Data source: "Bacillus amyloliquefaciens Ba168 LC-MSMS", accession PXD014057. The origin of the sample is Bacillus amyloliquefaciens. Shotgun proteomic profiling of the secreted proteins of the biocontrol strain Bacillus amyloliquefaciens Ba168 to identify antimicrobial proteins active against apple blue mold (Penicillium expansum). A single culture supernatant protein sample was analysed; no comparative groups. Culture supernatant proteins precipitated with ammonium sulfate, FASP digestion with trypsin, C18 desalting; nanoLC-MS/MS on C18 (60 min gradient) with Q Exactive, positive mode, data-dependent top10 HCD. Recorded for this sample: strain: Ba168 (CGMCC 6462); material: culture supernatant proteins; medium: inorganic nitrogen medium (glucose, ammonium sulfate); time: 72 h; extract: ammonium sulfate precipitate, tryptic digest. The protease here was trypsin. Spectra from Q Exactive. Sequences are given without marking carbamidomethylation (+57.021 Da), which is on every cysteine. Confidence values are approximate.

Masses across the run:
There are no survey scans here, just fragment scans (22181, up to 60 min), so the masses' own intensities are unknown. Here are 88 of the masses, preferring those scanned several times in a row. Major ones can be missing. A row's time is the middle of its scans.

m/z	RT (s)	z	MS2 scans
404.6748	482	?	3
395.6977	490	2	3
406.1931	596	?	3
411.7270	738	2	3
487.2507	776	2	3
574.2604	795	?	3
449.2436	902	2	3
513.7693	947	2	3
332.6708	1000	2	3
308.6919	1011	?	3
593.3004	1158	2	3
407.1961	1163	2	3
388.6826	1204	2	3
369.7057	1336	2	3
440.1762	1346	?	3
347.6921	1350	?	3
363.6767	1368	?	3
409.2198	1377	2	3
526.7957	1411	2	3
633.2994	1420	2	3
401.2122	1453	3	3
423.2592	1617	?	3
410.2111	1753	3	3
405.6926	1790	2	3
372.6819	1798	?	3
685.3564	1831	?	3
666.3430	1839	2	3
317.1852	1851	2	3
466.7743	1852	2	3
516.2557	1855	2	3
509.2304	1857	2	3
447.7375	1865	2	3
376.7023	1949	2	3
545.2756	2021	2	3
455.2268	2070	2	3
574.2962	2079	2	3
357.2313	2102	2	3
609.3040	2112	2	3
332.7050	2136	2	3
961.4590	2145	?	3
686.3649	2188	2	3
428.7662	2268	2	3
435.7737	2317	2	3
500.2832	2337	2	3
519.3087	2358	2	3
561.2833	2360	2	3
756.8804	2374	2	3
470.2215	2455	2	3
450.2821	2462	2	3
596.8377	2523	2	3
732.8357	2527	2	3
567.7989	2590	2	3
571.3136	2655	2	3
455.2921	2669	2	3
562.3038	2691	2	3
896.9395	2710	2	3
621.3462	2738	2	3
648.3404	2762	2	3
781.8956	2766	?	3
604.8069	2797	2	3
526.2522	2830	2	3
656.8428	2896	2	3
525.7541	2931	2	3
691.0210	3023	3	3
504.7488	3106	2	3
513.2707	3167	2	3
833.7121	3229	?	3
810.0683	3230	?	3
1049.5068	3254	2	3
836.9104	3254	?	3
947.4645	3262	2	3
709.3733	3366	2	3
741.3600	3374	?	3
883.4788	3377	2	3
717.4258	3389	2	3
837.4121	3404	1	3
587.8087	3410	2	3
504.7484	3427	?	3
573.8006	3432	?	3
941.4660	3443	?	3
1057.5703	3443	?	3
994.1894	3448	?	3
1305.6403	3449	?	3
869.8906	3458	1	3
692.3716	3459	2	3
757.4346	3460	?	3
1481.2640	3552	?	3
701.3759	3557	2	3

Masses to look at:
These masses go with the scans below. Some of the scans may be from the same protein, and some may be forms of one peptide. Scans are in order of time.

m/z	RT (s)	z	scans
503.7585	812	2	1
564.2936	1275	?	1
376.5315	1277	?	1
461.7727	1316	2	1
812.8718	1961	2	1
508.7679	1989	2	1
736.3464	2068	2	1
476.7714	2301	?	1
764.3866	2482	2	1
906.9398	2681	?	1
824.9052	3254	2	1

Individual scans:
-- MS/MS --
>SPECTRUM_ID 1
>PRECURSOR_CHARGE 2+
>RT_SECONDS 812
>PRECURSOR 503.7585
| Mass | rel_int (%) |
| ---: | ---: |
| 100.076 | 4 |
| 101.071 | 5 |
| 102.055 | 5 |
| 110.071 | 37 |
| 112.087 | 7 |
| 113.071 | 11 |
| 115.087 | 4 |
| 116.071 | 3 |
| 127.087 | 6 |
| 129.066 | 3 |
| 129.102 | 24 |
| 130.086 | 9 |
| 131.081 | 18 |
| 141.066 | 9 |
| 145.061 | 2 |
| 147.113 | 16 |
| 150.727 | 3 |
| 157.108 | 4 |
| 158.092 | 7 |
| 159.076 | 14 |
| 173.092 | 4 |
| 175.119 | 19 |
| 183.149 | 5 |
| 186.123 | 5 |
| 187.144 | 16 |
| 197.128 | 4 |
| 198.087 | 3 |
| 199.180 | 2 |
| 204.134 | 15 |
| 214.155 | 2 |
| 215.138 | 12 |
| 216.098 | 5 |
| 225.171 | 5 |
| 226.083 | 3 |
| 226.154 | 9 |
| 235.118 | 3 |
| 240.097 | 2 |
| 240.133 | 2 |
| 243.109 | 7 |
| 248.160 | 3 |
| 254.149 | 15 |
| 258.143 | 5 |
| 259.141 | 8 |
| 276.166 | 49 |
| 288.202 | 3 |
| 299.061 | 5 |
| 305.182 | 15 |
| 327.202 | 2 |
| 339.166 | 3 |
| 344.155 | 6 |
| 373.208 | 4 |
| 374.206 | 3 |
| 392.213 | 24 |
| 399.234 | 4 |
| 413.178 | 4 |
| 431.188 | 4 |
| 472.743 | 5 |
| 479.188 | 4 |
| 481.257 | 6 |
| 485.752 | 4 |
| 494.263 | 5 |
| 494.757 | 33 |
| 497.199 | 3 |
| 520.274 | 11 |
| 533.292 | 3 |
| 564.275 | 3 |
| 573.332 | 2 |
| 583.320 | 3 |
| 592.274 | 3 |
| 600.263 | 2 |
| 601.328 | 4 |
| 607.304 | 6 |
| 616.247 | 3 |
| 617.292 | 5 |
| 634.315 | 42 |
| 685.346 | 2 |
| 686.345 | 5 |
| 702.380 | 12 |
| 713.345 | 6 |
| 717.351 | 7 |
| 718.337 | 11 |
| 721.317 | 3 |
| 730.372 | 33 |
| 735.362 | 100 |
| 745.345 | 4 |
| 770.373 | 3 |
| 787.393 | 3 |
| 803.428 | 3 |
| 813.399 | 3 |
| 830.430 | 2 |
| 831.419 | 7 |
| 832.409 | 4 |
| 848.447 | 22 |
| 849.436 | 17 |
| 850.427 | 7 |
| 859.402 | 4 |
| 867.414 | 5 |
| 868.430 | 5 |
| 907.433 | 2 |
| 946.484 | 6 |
Peptide candidates: unidentified

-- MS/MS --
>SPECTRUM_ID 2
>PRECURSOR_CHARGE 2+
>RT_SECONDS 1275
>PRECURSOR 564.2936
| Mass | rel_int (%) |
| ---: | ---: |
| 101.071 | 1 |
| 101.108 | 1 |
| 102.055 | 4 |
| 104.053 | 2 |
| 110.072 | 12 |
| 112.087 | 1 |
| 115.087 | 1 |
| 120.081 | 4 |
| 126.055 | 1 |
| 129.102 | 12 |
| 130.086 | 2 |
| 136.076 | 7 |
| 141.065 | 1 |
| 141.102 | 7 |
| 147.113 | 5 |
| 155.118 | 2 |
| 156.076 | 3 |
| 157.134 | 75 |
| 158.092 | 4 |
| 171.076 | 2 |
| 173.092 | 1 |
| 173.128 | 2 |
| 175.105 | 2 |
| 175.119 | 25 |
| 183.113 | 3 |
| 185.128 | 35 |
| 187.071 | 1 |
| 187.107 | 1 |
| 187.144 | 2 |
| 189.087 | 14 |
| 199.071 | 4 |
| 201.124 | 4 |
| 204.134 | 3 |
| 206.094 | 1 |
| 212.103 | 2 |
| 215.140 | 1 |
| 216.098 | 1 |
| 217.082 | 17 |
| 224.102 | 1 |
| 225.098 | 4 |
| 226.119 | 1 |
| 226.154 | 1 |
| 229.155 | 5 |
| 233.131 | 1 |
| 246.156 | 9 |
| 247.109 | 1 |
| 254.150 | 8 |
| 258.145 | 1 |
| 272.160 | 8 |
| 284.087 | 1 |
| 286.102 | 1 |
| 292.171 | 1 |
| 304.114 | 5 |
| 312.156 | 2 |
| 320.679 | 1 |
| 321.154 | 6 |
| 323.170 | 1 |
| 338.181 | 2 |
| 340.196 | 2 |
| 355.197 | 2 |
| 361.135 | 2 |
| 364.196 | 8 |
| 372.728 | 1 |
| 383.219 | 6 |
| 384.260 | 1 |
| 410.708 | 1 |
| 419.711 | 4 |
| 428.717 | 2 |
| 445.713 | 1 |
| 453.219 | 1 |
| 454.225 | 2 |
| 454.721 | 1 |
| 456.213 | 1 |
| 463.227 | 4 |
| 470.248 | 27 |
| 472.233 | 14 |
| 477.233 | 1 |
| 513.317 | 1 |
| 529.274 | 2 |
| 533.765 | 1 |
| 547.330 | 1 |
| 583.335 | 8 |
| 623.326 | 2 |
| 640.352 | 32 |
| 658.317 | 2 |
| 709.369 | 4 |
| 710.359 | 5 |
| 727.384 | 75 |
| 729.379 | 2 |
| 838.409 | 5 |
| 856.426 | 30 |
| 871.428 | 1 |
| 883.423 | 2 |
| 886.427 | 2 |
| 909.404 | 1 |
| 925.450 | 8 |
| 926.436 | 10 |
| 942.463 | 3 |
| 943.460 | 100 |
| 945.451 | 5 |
Peptide candidates:
- ALSESGLSHAR (confidence 0.99)
Protein: Polyketide beta-ketoacyl:ACP synthase (BKP66_04845, A0AAP7NA95)
Peak assignments:
m/z 102.055: imm(E)
m/z 110.072: imm(H)
m/z 112.087: imm(R-NH3)
m/z 157.134: a2
m/z 158.092: y1-NH3
m/z 173.128: internal LS-CO
m/z 175.119: y1
m/z 183.113: internal LS-H2O
m/z 185.128: b2
m/z 189.087: internal SE-CO
m/z 199.071: internal SE-H2O
m/z 201.124: internal LS
m/z 217.082: internal SE
m/z 225.098: internal SH
m/z 246.156: y2
m/z 254.150: b3-H2O
m/z 258.145: internal SGL
m/z 272.160: b3
m/z 286.102: internal SES-H2O
m/z 292.171: y5++
m/z 304.114: internal SES
m/z 320.679: y6++
m/z 338.181: internal LSH
m/z 361.135: internal SESG
m/z 364.196: y7++
m/z 383.219: y3
m/z 419.711: y8-H2O++
m/z 428.717: y8++
m/z 453.219: y4-NH3
m/z 463.227: y9-H2O++
m/z 470.248: y4
m/z 472.233: y9++
m/z 477.233: b10++
m/z 583.335: y5
m/z 623.326: y6-NH3
m/z 640.352: y6
m/z 709.369: y7-H2O
m/z 710.359: y7-NH3
m/z 727.384: y7
m/z 838.409: y8-H2O
m/z 856.426: y8
m/z 925.450: y9-H2O
m/z 926.436: y9-NH3
m/z 943.460: y9

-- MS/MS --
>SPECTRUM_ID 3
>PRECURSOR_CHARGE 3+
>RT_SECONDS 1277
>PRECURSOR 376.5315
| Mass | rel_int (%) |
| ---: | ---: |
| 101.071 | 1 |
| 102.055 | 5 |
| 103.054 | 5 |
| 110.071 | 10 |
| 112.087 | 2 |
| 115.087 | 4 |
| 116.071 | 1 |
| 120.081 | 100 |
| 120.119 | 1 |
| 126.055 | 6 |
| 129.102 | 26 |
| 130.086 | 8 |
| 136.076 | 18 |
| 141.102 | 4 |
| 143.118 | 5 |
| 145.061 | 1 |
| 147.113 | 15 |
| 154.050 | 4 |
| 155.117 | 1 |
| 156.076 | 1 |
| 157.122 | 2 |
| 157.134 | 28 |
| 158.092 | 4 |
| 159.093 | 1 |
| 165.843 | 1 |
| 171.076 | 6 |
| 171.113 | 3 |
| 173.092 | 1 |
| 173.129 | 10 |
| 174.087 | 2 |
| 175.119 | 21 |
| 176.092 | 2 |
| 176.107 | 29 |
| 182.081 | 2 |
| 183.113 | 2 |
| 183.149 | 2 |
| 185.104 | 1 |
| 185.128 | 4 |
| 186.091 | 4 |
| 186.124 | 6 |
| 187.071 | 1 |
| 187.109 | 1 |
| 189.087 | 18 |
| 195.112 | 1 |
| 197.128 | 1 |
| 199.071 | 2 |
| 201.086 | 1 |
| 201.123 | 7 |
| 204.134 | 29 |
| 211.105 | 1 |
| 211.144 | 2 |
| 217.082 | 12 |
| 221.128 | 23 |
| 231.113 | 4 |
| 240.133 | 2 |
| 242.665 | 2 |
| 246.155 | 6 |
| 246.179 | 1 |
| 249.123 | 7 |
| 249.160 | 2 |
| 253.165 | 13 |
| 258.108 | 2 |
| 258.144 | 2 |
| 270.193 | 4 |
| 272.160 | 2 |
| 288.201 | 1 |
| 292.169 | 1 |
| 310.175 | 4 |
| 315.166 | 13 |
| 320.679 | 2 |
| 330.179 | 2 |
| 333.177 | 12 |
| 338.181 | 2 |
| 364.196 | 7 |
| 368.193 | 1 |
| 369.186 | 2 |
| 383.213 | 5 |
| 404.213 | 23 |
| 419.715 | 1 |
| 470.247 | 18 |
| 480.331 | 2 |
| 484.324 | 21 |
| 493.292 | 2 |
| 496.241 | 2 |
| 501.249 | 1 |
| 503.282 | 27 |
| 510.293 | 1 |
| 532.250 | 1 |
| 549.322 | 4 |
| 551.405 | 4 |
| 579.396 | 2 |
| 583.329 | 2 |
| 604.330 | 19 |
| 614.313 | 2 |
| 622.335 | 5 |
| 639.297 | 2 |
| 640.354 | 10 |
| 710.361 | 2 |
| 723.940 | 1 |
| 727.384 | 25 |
The same neutral mass as scan 2, at another charge and at about the same time. Shared peaks include scan 2's y3, y4, y5, y5++, y6, y6++, y7 and y7++.
Peptide candidates:
- ALSESGLSHAR (confidence 0.99)
Protein: Polyketide beta-ketoacyl:ACP synthase (BKP66_04845, A0AAP7NA95)
Peak assignments:
m/z 102.055: imm(E)
m/z 110.071: imm(H)
m/z 112.087: imm(R-NH3)
m/z 157.134: a2
m/z 158.092: y1-NH3
m/z 175.119: y1
m/z 185.128: b2
m/z 240.133: internal SGL-H2O
m/z 246.155: y2
m/z 258.144: internal SGL
m/z 272.160: b3
m/z 292.169: y5++
m/z 320.679: y6++
m/z 338.181: internal LSH
m/z 364.196: y7++
m/z 383.213: y3
m/z 419.715: y8-H2O++
m/z 470.247: y4
m/z 583.329: y5
m/z 622.335: y6-H2O
m/z 640.354: y6
m/z 710.361: y7-NH3
m/z 727.384: y7

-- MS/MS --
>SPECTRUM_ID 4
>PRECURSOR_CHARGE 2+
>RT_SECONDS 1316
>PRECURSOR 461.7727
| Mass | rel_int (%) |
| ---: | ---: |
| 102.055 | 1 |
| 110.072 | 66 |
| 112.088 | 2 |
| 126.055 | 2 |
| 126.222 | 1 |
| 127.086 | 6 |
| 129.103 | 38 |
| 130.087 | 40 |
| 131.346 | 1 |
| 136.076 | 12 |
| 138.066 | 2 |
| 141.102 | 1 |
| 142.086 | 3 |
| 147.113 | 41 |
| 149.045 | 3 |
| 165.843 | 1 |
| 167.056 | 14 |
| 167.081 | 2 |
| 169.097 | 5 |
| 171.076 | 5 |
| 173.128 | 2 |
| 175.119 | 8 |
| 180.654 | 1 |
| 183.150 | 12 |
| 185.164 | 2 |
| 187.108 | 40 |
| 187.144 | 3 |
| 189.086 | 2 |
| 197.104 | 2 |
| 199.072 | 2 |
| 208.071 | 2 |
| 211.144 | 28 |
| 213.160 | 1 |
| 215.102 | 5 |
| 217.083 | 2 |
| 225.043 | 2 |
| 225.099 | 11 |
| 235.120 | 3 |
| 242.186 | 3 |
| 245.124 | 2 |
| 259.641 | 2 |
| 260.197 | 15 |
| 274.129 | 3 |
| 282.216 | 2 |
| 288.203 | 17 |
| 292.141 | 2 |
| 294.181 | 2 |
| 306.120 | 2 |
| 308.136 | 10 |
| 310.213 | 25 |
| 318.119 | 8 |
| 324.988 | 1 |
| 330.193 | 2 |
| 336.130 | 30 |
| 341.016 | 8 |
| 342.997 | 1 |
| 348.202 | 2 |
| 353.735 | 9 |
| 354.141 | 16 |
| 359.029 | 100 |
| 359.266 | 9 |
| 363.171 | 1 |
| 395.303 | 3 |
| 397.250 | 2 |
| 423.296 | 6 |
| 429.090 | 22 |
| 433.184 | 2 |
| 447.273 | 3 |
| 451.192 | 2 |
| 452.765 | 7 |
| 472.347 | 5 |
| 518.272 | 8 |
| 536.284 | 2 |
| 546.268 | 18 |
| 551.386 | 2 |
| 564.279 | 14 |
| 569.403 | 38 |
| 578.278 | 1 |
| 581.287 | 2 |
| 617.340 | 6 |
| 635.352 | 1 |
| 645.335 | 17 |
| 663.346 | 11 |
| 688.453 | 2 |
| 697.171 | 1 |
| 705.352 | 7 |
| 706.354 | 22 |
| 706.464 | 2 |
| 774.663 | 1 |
Peptide candidates:
- ESHPLVLK (confidence 0.99)
Protein: Putative phosphoesterase PV946_10605 (PV946_10605, A0A9Q3LHF6)
Peak assignments:
m/z 102.055: a1
m/z 110.072: imm(H)
m/z 129.103: y1-H2O
m/z 130.087: y1-NH3
m/z 147.113: y1
m/z 183.150: internal PL-CO
m/z 185.164: internal LV-CO
m/z 189.086: a2
m/z 197.104: internal SH-CO
m/z 199.072: b2-H2O
m/z 211.144: internal PL
m/z 213.160: internal LV
m/z 217.083: b2
m/z 225.099: internal SH
m/z 235.120: internal HP
m/z 242.186: y2-H2O
m/z 260.197: y2
m/z 310.213: internal PLV
m/z 336.130: b3-H2O
m/z 348.202: internal HPL
m/z 353.735: y6++
m/z 354.141: b3
m/z 359.266: y3
m/z 397.250: y7++
m/z 423.296: internal PLVL
m/z 433.184: b4-H2O
m/z 447.273: internal HPLV
m/z 451.192: b4
m/z 452.765: precursor-H2O++
m/z 472.347: y4
m/z 536.284: a5
m/z 546.268: b5-H2O
m/z 564.279: b5
m/z 569.403: y5
m/z 635.352: a6
m/z 645.335: b6-H2O
m/z 663.346: b6
m/z 706.464: y6

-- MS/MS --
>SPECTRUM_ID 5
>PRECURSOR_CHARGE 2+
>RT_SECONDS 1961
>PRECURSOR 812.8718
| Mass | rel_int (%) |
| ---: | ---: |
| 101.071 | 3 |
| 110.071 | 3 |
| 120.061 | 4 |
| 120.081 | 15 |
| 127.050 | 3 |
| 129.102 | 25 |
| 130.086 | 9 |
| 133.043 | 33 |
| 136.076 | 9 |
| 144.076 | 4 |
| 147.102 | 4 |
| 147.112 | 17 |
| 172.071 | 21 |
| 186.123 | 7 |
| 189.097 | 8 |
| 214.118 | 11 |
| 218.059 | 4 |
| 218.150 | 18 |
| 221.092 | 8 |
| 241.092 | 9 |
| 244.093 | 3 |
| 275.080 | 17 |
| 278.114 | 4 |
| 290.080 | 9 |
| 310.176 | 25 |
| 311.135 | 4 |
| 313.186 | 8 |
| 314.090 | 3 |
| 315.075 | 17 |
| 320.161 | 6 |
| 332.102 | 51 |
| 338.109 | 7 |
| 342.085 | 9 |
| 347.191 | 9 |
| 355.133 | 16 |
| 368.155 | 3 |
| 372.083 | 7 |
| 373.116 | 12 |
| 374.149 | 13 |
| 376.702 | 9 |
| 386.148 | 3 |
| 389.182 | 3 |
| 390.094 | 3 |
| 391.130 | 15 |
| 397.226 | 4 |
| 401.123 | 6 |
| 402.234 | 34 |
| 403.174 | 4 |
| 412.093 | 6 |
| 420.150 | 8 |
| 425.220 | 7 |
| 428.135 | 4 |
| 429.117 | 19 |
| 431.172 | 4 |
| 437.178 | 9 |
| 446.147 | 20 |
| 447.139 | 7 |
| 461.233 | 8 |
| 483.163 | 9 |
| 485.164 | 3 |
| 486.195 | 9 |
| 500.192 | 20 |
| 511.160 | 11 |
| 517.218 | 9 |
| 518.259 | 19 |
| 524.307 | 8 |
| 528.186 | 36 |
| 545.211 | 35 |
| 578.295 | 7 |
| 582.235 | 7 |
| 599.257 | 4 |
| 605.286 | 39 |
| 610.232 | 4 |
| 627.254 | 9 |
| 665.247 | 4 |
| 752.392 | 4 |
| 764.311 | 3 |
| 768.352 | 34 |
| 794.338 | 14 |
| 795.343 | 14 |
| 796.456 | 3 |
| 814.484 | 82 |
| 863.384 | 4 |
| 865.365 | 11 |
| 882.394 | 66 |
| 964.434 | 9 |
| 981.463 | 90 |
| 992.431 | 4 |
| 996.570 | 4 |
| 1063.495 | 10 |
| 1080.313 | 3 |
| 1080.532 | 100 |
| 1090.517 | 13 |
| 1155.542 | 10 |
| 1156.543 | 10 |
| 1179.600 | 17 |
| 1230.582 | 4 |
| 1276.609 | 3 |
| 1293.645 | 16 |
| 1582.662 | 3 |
Peptide candidates:
- NGCNVVVNYSGNEAK (confidence 0.99)
Protein: 3-oxoacyl-[acyl-carrier-protein] reductase (BKP66_01530, A0AAP7TCC4)
Peak assignments:
m/z 129.102: y1-H2O
m/z 130.086: y1-NH3
m/z 133.043: imm(C(cam))
m/z 136.076: imm(Y)
m/z 144.076: a2
m/z 147.112: y1
m/z 172.071: b2
m/z 186.123: internal NV-CO
m/z 214.118: internal NV
m/z 218.059: internal GC
m/z 218.150: y2
m/z 244.093: internal NE
m/z 275.080: internal CN
m/z 278.114: internal NY
m/z 313.186: internal NVV
m/z 314.090: b3-H2O
m/z 315.075: b3-NH3
m/z 332.102: b3
m/z 347.191: y3
m/z 374.149: internal CNV
m/z 428.135: b4-H2O
m/z 429.117: b4-NH3
m/z 431.172: internal GCNV
m/z 446.147: b4
m/z 461.233: y4
m/z 517.218: a5
m/z 518.259: y5
m/z 528.186: b5-NH3
m/z 545.211: b5
m/z 605.286: y6
m/z 627.254: b6-NH3
m/z 768.352: y7
m/z 865.365: y8-NH3
m/z 882.394: y8
m/z 964.434: y9-NH3
m/z 981.463: y9
m/z 1063.495: y10-NH3
m/z 1080.532: y10
m/z 1179.600: y11
m/z 1276.609: y12-NH3
m/z 1293.645: y12

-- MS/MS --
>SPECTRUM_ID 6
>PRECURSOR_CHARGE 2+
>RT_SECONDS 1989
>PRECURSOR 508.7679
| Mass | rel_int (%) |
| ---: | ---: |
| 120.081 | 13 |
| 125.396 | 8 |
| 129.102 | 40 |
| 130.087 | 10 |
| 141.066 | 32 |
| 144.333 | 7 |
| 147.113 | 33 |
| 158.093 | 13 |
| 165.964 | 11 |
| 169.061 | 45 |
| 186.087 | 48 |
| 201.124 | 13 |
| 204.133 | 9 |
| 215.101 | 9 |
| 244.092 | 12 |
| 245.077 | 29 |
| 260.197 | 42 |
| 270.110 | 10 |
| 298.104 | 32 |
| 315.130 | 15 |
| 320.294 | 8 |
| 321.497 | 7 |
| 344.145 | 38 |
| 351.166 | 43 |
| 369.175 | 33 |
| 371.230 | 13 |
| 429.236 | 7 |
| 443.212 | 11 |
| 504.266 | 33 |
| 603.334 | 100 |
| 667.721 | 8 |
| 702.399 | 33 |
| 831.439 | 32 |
Peptide candidates:
- ANEVVDEIK (confidence 0.99)
Protein: 3-oxoacyl-[acyl-carrier-protein] reductase (BKP66_01530, A0AAP7TCC4)
Peak assignments:
m/z 129.102: y1-H2O
m/z 130.087: y1-NH3
m/z 147.113: y1
m/z 158.093: a2
m/z 169.061: b2-NH3
m/z 186.087: b2
m/z 215.101: internal VD
m/z 244.092: internal NE
m/z 245.077: internal DE
m/z 260.197: y2
m/z 298.104: b3-NH3
m/z 315.130: b3
m/z 344.145: internal VDE
m/z 371.230: y3-H2O
m/z 443.212: internal EVVD
m/z 504.266: y4
m/z 603.334: y5
m/z 702.399: y6
m/z 831.439: y7

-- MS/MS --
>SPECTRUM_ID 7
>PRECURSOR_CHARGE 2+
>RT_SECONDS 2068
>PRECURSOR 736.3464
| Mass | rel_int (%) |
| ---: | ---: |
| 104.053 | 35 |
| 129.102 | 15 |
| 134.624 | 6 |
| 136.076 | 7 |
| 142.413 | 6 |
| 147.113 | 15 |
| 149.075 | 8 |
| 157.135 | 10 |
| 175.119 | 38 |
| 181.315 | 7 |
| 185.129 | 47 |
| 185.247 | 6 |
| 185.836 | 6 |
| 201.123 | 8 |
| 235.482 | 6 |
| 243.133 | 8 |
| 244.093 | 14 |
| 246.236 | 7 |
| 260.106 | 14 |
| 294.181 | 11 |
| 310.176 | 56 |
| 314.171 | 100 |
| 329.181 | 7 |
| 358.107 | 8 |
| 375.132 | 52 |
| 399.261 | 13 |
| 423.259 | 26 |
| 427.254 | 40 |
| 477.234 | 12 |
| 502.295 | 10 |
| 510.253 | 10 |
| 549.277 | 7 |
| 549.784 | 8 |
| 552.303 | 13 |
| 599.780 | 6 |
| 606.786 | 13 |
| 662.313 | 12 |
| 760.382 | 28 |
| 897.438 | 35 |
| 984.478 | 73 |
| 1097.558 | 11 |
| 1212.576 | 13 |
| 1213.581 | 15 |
Peptide candidates:
- MQDISHEEVIDR (confidence 0.99)
Protein: Putative phosphoesterase PV946_10605 (PV946_10605, A0A9Q3LHF6)
Peak assignments:
m/z 104.053: imm(M)
m/z 175.119: y1
m/z 201.123: internal IS
m/z 244.093: internal QD
m/z 260.106: b2
m/z 358.107: b3-NH3
m/z 375.132: b3
m/z 502.295: y4
m/z 549.277: y9++
m/z 606.786: y10++
m/z 662.313: y11-NH3++
m/z 760.382: y6
m/z 897.438: y7
m/z 984.478: y8
m/z 1097.558: y9
m/z 1212.576: y10
m/z 1213.581: y10 13C

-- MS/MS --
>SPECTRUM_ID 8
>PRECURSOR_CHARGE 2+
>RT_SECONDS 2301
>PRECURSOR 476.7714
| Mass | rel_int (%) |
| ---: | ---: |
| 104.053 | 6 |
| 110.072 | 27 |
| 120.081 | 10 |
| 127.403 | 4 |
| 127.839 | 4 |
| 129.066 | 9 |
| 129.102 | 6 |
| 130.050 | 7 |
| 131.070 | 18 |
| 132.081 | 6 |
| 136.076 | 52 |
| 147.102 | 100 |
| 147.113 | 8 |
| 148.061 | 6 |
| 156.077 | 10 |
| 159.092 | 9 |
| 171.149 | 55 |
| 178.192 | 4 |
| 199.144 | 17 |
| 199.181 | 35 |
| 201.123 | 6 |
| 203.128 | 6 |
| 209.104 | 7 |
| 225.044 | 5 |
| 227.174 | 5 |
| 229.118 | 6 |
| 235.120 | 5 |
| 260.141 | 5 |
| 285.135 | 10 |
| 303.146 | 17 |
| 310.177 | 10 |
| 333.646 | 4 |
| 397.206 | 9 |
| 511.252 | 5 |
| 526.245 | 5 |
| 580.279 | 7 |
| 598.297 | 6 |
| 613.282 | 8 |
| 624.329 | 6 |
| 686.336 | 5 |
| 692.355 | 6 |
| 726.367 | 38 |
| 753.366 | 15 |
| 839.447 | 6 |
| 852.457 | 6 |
Peptide candidates:
- IILSESYK (confidence 0.90)
- LILSESYK (confidence 0.10)
Leucine and isoleucine cannot be told apart here.
Protein: HlyC/CorC family transporter (BKP66_04860, A0AAP7N9Y9)
Peak assignments under the best match:
m/z 129.102: y1-H2O
m/z 136.076: imm(Y)
m/z 147.113: y1
m/z 199.181: a2
m/z 227.174: b2
m/z 310.177: y2
m/z 397.206: y3
m/z 526.245: y4
m/z 613.282: y5
m/z 726.367: y6
m/z 839.447: y7

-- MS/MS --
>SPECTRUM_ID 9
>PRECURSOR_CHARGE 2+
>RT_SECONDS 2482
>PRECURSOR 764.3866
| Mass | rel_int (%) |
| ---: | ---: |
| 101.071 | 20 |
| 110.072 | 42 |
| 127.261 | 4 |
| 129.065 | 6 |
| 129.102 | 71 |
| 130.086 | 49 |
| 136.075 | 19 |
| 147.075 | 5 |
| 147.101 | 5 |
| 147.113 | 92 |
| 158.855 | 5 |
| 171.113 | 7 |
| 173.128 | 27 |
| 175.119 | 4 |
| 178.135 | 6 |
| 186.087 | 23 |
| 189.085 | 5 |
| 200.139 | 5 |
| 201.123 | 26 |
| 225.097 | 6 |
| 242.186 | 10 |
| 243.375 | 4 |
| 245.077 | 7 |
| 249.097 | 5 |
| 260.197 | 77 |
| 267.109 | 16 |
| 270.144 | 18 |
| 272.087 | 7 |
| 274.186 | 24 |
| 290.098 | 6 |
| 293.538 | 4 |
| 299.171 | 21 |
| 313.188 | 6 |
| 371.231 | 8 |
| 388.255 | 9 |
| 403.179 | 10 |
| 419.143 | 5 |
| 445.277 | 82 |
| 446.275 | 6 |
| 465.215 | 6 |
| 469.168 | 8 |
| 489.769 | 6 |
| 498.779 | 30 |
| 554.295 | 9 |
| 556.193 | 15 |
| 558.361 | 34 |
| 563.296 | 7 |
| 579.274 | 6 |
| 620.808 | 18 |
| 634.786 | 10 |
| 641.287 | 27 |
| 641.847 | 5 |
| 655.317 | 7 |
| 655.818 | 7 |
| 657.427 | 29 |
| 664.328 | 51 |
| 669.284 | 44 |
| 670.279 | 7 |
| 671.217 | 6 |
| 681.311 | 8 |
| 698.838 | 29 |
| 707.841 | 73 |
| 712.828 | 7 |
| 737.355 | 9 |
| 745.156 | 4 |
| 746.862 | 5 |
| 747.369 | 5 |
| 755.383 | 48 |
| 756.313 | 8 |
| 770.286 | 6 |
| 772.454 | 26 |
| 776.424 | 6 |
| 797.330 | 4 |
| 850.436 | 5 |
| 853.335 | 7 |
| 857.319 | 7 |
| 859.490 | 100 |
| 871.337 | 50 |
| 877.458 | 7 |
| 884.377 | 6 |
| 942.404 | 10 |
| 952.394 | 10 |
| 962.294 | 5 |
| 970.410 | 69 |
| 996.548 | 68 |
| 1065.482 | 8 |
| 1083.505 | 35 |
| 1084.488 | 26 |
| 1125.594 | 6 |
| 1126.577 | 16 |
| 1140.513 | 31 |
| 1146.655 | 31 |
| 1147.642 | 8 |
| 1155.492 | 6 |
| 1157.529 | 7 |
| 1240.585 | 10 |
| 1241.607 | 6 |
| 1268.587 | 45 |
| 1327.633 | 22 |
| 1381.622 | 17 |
Peptide candidates:
- LSSDEHSDVLGQLK (confidence 0.99)
Protein: Putative phosphoesterase PV946_10605 (PV946_10605, A0A9Q3LHF6)
Peak assignments:
m/z 101.071: imm(Q)
m/z 110.072: imm(H)
m/z 129.102: y1-H2O
m/z 130.086: y1-NH3
m/z 147.113: y1
m/z 171.113: internal LG
m/z 173.128: a2
m/z 186.087: internal GQ
m/z 201.123: b2
m/z 225.097: internal HS
m/z 242.186: y2-H2O
m/z 245.077: internal DE
m/z 249.097: internal EH-H2O
m/z 260.197: y2
m/z 267.109: internal EH
m/z 270.144: b3-H2O
m/z 272.087: internal SSD-H2O
m/z 290.098: internal SSD
m/z 299.171: internal LGQ
m/z 371.231: y3-NH3
m/z 388.255: y3
m/z 403.179: b4
m/z 419.143: internal SSDE
m/z 445.277: y4
m/z 469.168: internal SDEH
m/z 489.769: y9-H2O++
m/z 498.779: y9++
m/z 554.295: y10-H2O++
m/z 558.361: y5
m/z 563.296: y10++
m/z 620.808: y11++
m/z 634.786: b12++
m/z 641.287: a6
m/z 655.317: y12-H2O++
m/z 655.818: y12-NH3++
m/z 657.427: y6
m/z 664.328: y12++
m/z 669.284: b6
m/z 698.838: y13-H2O++
m/z 707.841: y13++
m/z 755.383: precursor-H2O++
m/z 756.313: b7
m/z 772.454: y7
m/z 853.335: b8-H2O
m/z 859.490: y8
m/z 871.337: b8
m/z 952.394: b9-H2O
m/z 970.410: b9
m/z 996.548: y9
m/z 1065.482: b10-H2O
m/z 1083.505: b10
m/z 1125.594: y10
m/z 1140.513: b11
m/z 1240.585: a12
m/z 1268.587: b12
m/z 1327.633: y12

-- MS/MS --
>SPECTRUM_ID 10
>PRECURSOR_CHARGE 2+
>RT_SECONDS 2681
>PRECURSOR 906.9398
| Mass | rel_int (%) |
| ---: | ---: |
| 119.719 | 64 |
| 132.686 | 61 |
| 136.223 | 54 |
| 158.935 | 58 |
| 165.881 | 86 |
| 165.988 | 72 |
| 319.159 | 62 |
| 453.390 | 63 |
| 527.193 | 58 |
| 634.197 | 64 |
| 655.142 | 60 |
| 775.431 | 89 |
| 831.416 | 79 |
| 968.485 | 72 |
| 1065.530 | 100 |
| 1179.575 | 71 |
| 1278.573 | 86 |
Peptide candidates:
- EIDYINPHGTGSPIGDK (confidence 0.90)
Protein: Polyketide beta-ketoacyl:ACP synthase (BKP66_04845, A0AAP7NA95)
Peak assignments:
m/z 319.159: y3
m/z 831.416: y9
m/z 968.485: y10
m/z 1065.530: y11
m/z 1179.575: y12

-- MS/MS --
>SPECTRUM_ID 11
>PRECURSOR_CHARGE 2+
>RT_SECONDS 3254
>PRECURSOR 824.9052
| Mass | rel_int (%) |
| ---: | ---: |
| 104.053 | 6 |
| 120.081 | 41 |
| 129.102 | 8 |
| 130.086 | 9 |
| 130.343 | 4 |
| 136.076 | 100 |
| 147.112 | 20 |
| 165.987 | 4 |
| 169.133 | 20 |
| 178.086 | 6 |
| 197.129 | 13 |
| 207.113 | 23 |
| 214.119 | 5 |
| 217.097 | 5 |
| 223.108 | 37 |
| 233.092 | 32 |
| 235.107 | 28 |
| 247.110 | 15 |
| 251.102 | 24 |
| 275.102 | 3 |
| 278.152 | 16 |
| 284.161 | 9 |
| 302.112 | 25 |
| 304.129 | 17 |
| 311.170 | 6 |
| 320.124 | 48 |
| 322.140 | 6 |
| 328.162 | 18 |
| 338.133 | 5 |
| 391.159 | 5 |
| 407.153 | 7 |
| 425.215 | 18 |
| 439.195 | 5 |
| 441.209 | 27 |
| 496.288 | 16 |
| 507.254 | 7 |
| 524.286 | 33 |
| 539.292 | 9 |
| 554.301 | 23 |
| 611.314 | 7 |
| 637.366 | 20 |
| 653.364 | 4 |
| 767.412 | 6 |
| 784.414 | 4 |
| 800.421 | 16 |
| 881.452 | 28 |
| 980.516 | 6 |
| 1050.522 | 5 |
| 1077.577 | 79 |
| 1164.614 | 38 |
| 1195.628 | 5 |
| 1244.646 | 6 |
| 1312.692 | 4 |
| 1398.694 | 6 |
Peptide candidates:
- YSSFSPVNNVIYMK (confidence 0.99)
Protein: Putative phosphoesterase PV946_10605 (PV946_10605, A0A9Q3LHF6)
Peak assignments:
m/z 104.053: imm(M)
m/z 120.081: imm(F)
m/z 129.102: y1-H2O
m/z 130.086: y1-NH3
m/z 136.076: imm(Y)
m/z 147.112: y1
m/z 169.133: internal PV-CO
m/z 197.129: internal PV
m/z 207.113: internal SF-CO
m/z 214.119: internal VN
m/z 217.097: internal SF-H2O
m/z 223.108: a2
m/z 233.092: b2-H2O
m/z 235.107: internal SF
m/z 251.102: b2
m/z 278.152: y2
m/z 284.161: internal SPV
m/z 304.129: internal SSF-H2O
m/z 311.170: internal PVN
m/z 320.124: b3-H2O
m/z 322.140: internal SSF
m/z 328.162: internal VNN
m/z 338.133: b3
m/z 425.215: internal PVNN
m/z 441.209: y3
m/z 539.292: y9++
m/z 554.301: y4
m/z 637.366: internal PVNNVI
m/z 653.364: y5
m/z 767.412: y6
m/z 881.452: y7
m/z 980.516: y8
m/z 1077.577: y9
m/z 1164.614: y10
m/z 1398.694: y12

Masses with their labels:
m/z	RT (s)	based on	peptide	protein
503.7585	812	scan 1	unknown	-
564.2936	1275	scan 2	ALSESGLSHAR	Polyketide beta-ketoacyl:ACP synthase (A0AAP7NA95)
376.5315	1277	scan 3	ALSESGLSHAR	Polyketide beta-ketoacyl:ACP synthase (A0AAP7NA95)
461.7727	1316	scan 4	ESHPLVLK	Putative phosphoesterase PV946_10605 (A0A9Q3LHF6)
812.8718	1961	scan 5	NGCNVVVNYSGNEAK	3-oxoacyl-[acyl-carrier-protein] reductase (A0AAP7TCC4)
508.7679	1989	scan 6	ANEVVDEIK	3-oxoacyl-[acyl-carrier-protein] reductase (A0AAP7TCC4)
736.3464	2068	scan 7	MQDISHEEVIDR	Putative phosphoesterase PV946_10605 (A0A9Q3LHF6)
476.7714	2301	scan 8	IILSESYK	HlyC/CorC family transporter (A0AAP7N9Y9)
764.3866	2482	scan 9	LSSDEHSDVLGQLK	Putative phosphoesterase PV946_10605 (A0A9Q3LHF6)
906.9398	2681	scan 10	EIDYINPHGTGSPIGDK	Polyketide beta-ketoacyl:ACP synthase (A0AAP7NA95)
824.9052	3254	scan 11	YSSFSPVNNVIYMK	Putative phosphoesterase PV946_10605 (A0A9Q3LHF6)

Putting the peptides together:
- Scans 2, 3 and 10: 2 peptides of Polyketide beta-ketoacyl:ACP synthase (BKP66_04845, A0AAP7NA95). These scans cover residues 299-315 and 320-330 of its 414 residues.
- Scans 4, 7, 9 and 11: 4 peptides of Putative phosphoesterase PV946_10605 (PV946_10605, A0A9Q3LHF6). These scans cover residues 61-68, 72-85 and 122-147 of its 171 residues.
- Scans 5 and 6: 2 peptides of 3-oxoacyl-[acyl-carrier-protein] reductase (BKP66_01530, A0AAP7TCC4). These scans cover residues 27-50 of its 246 residues.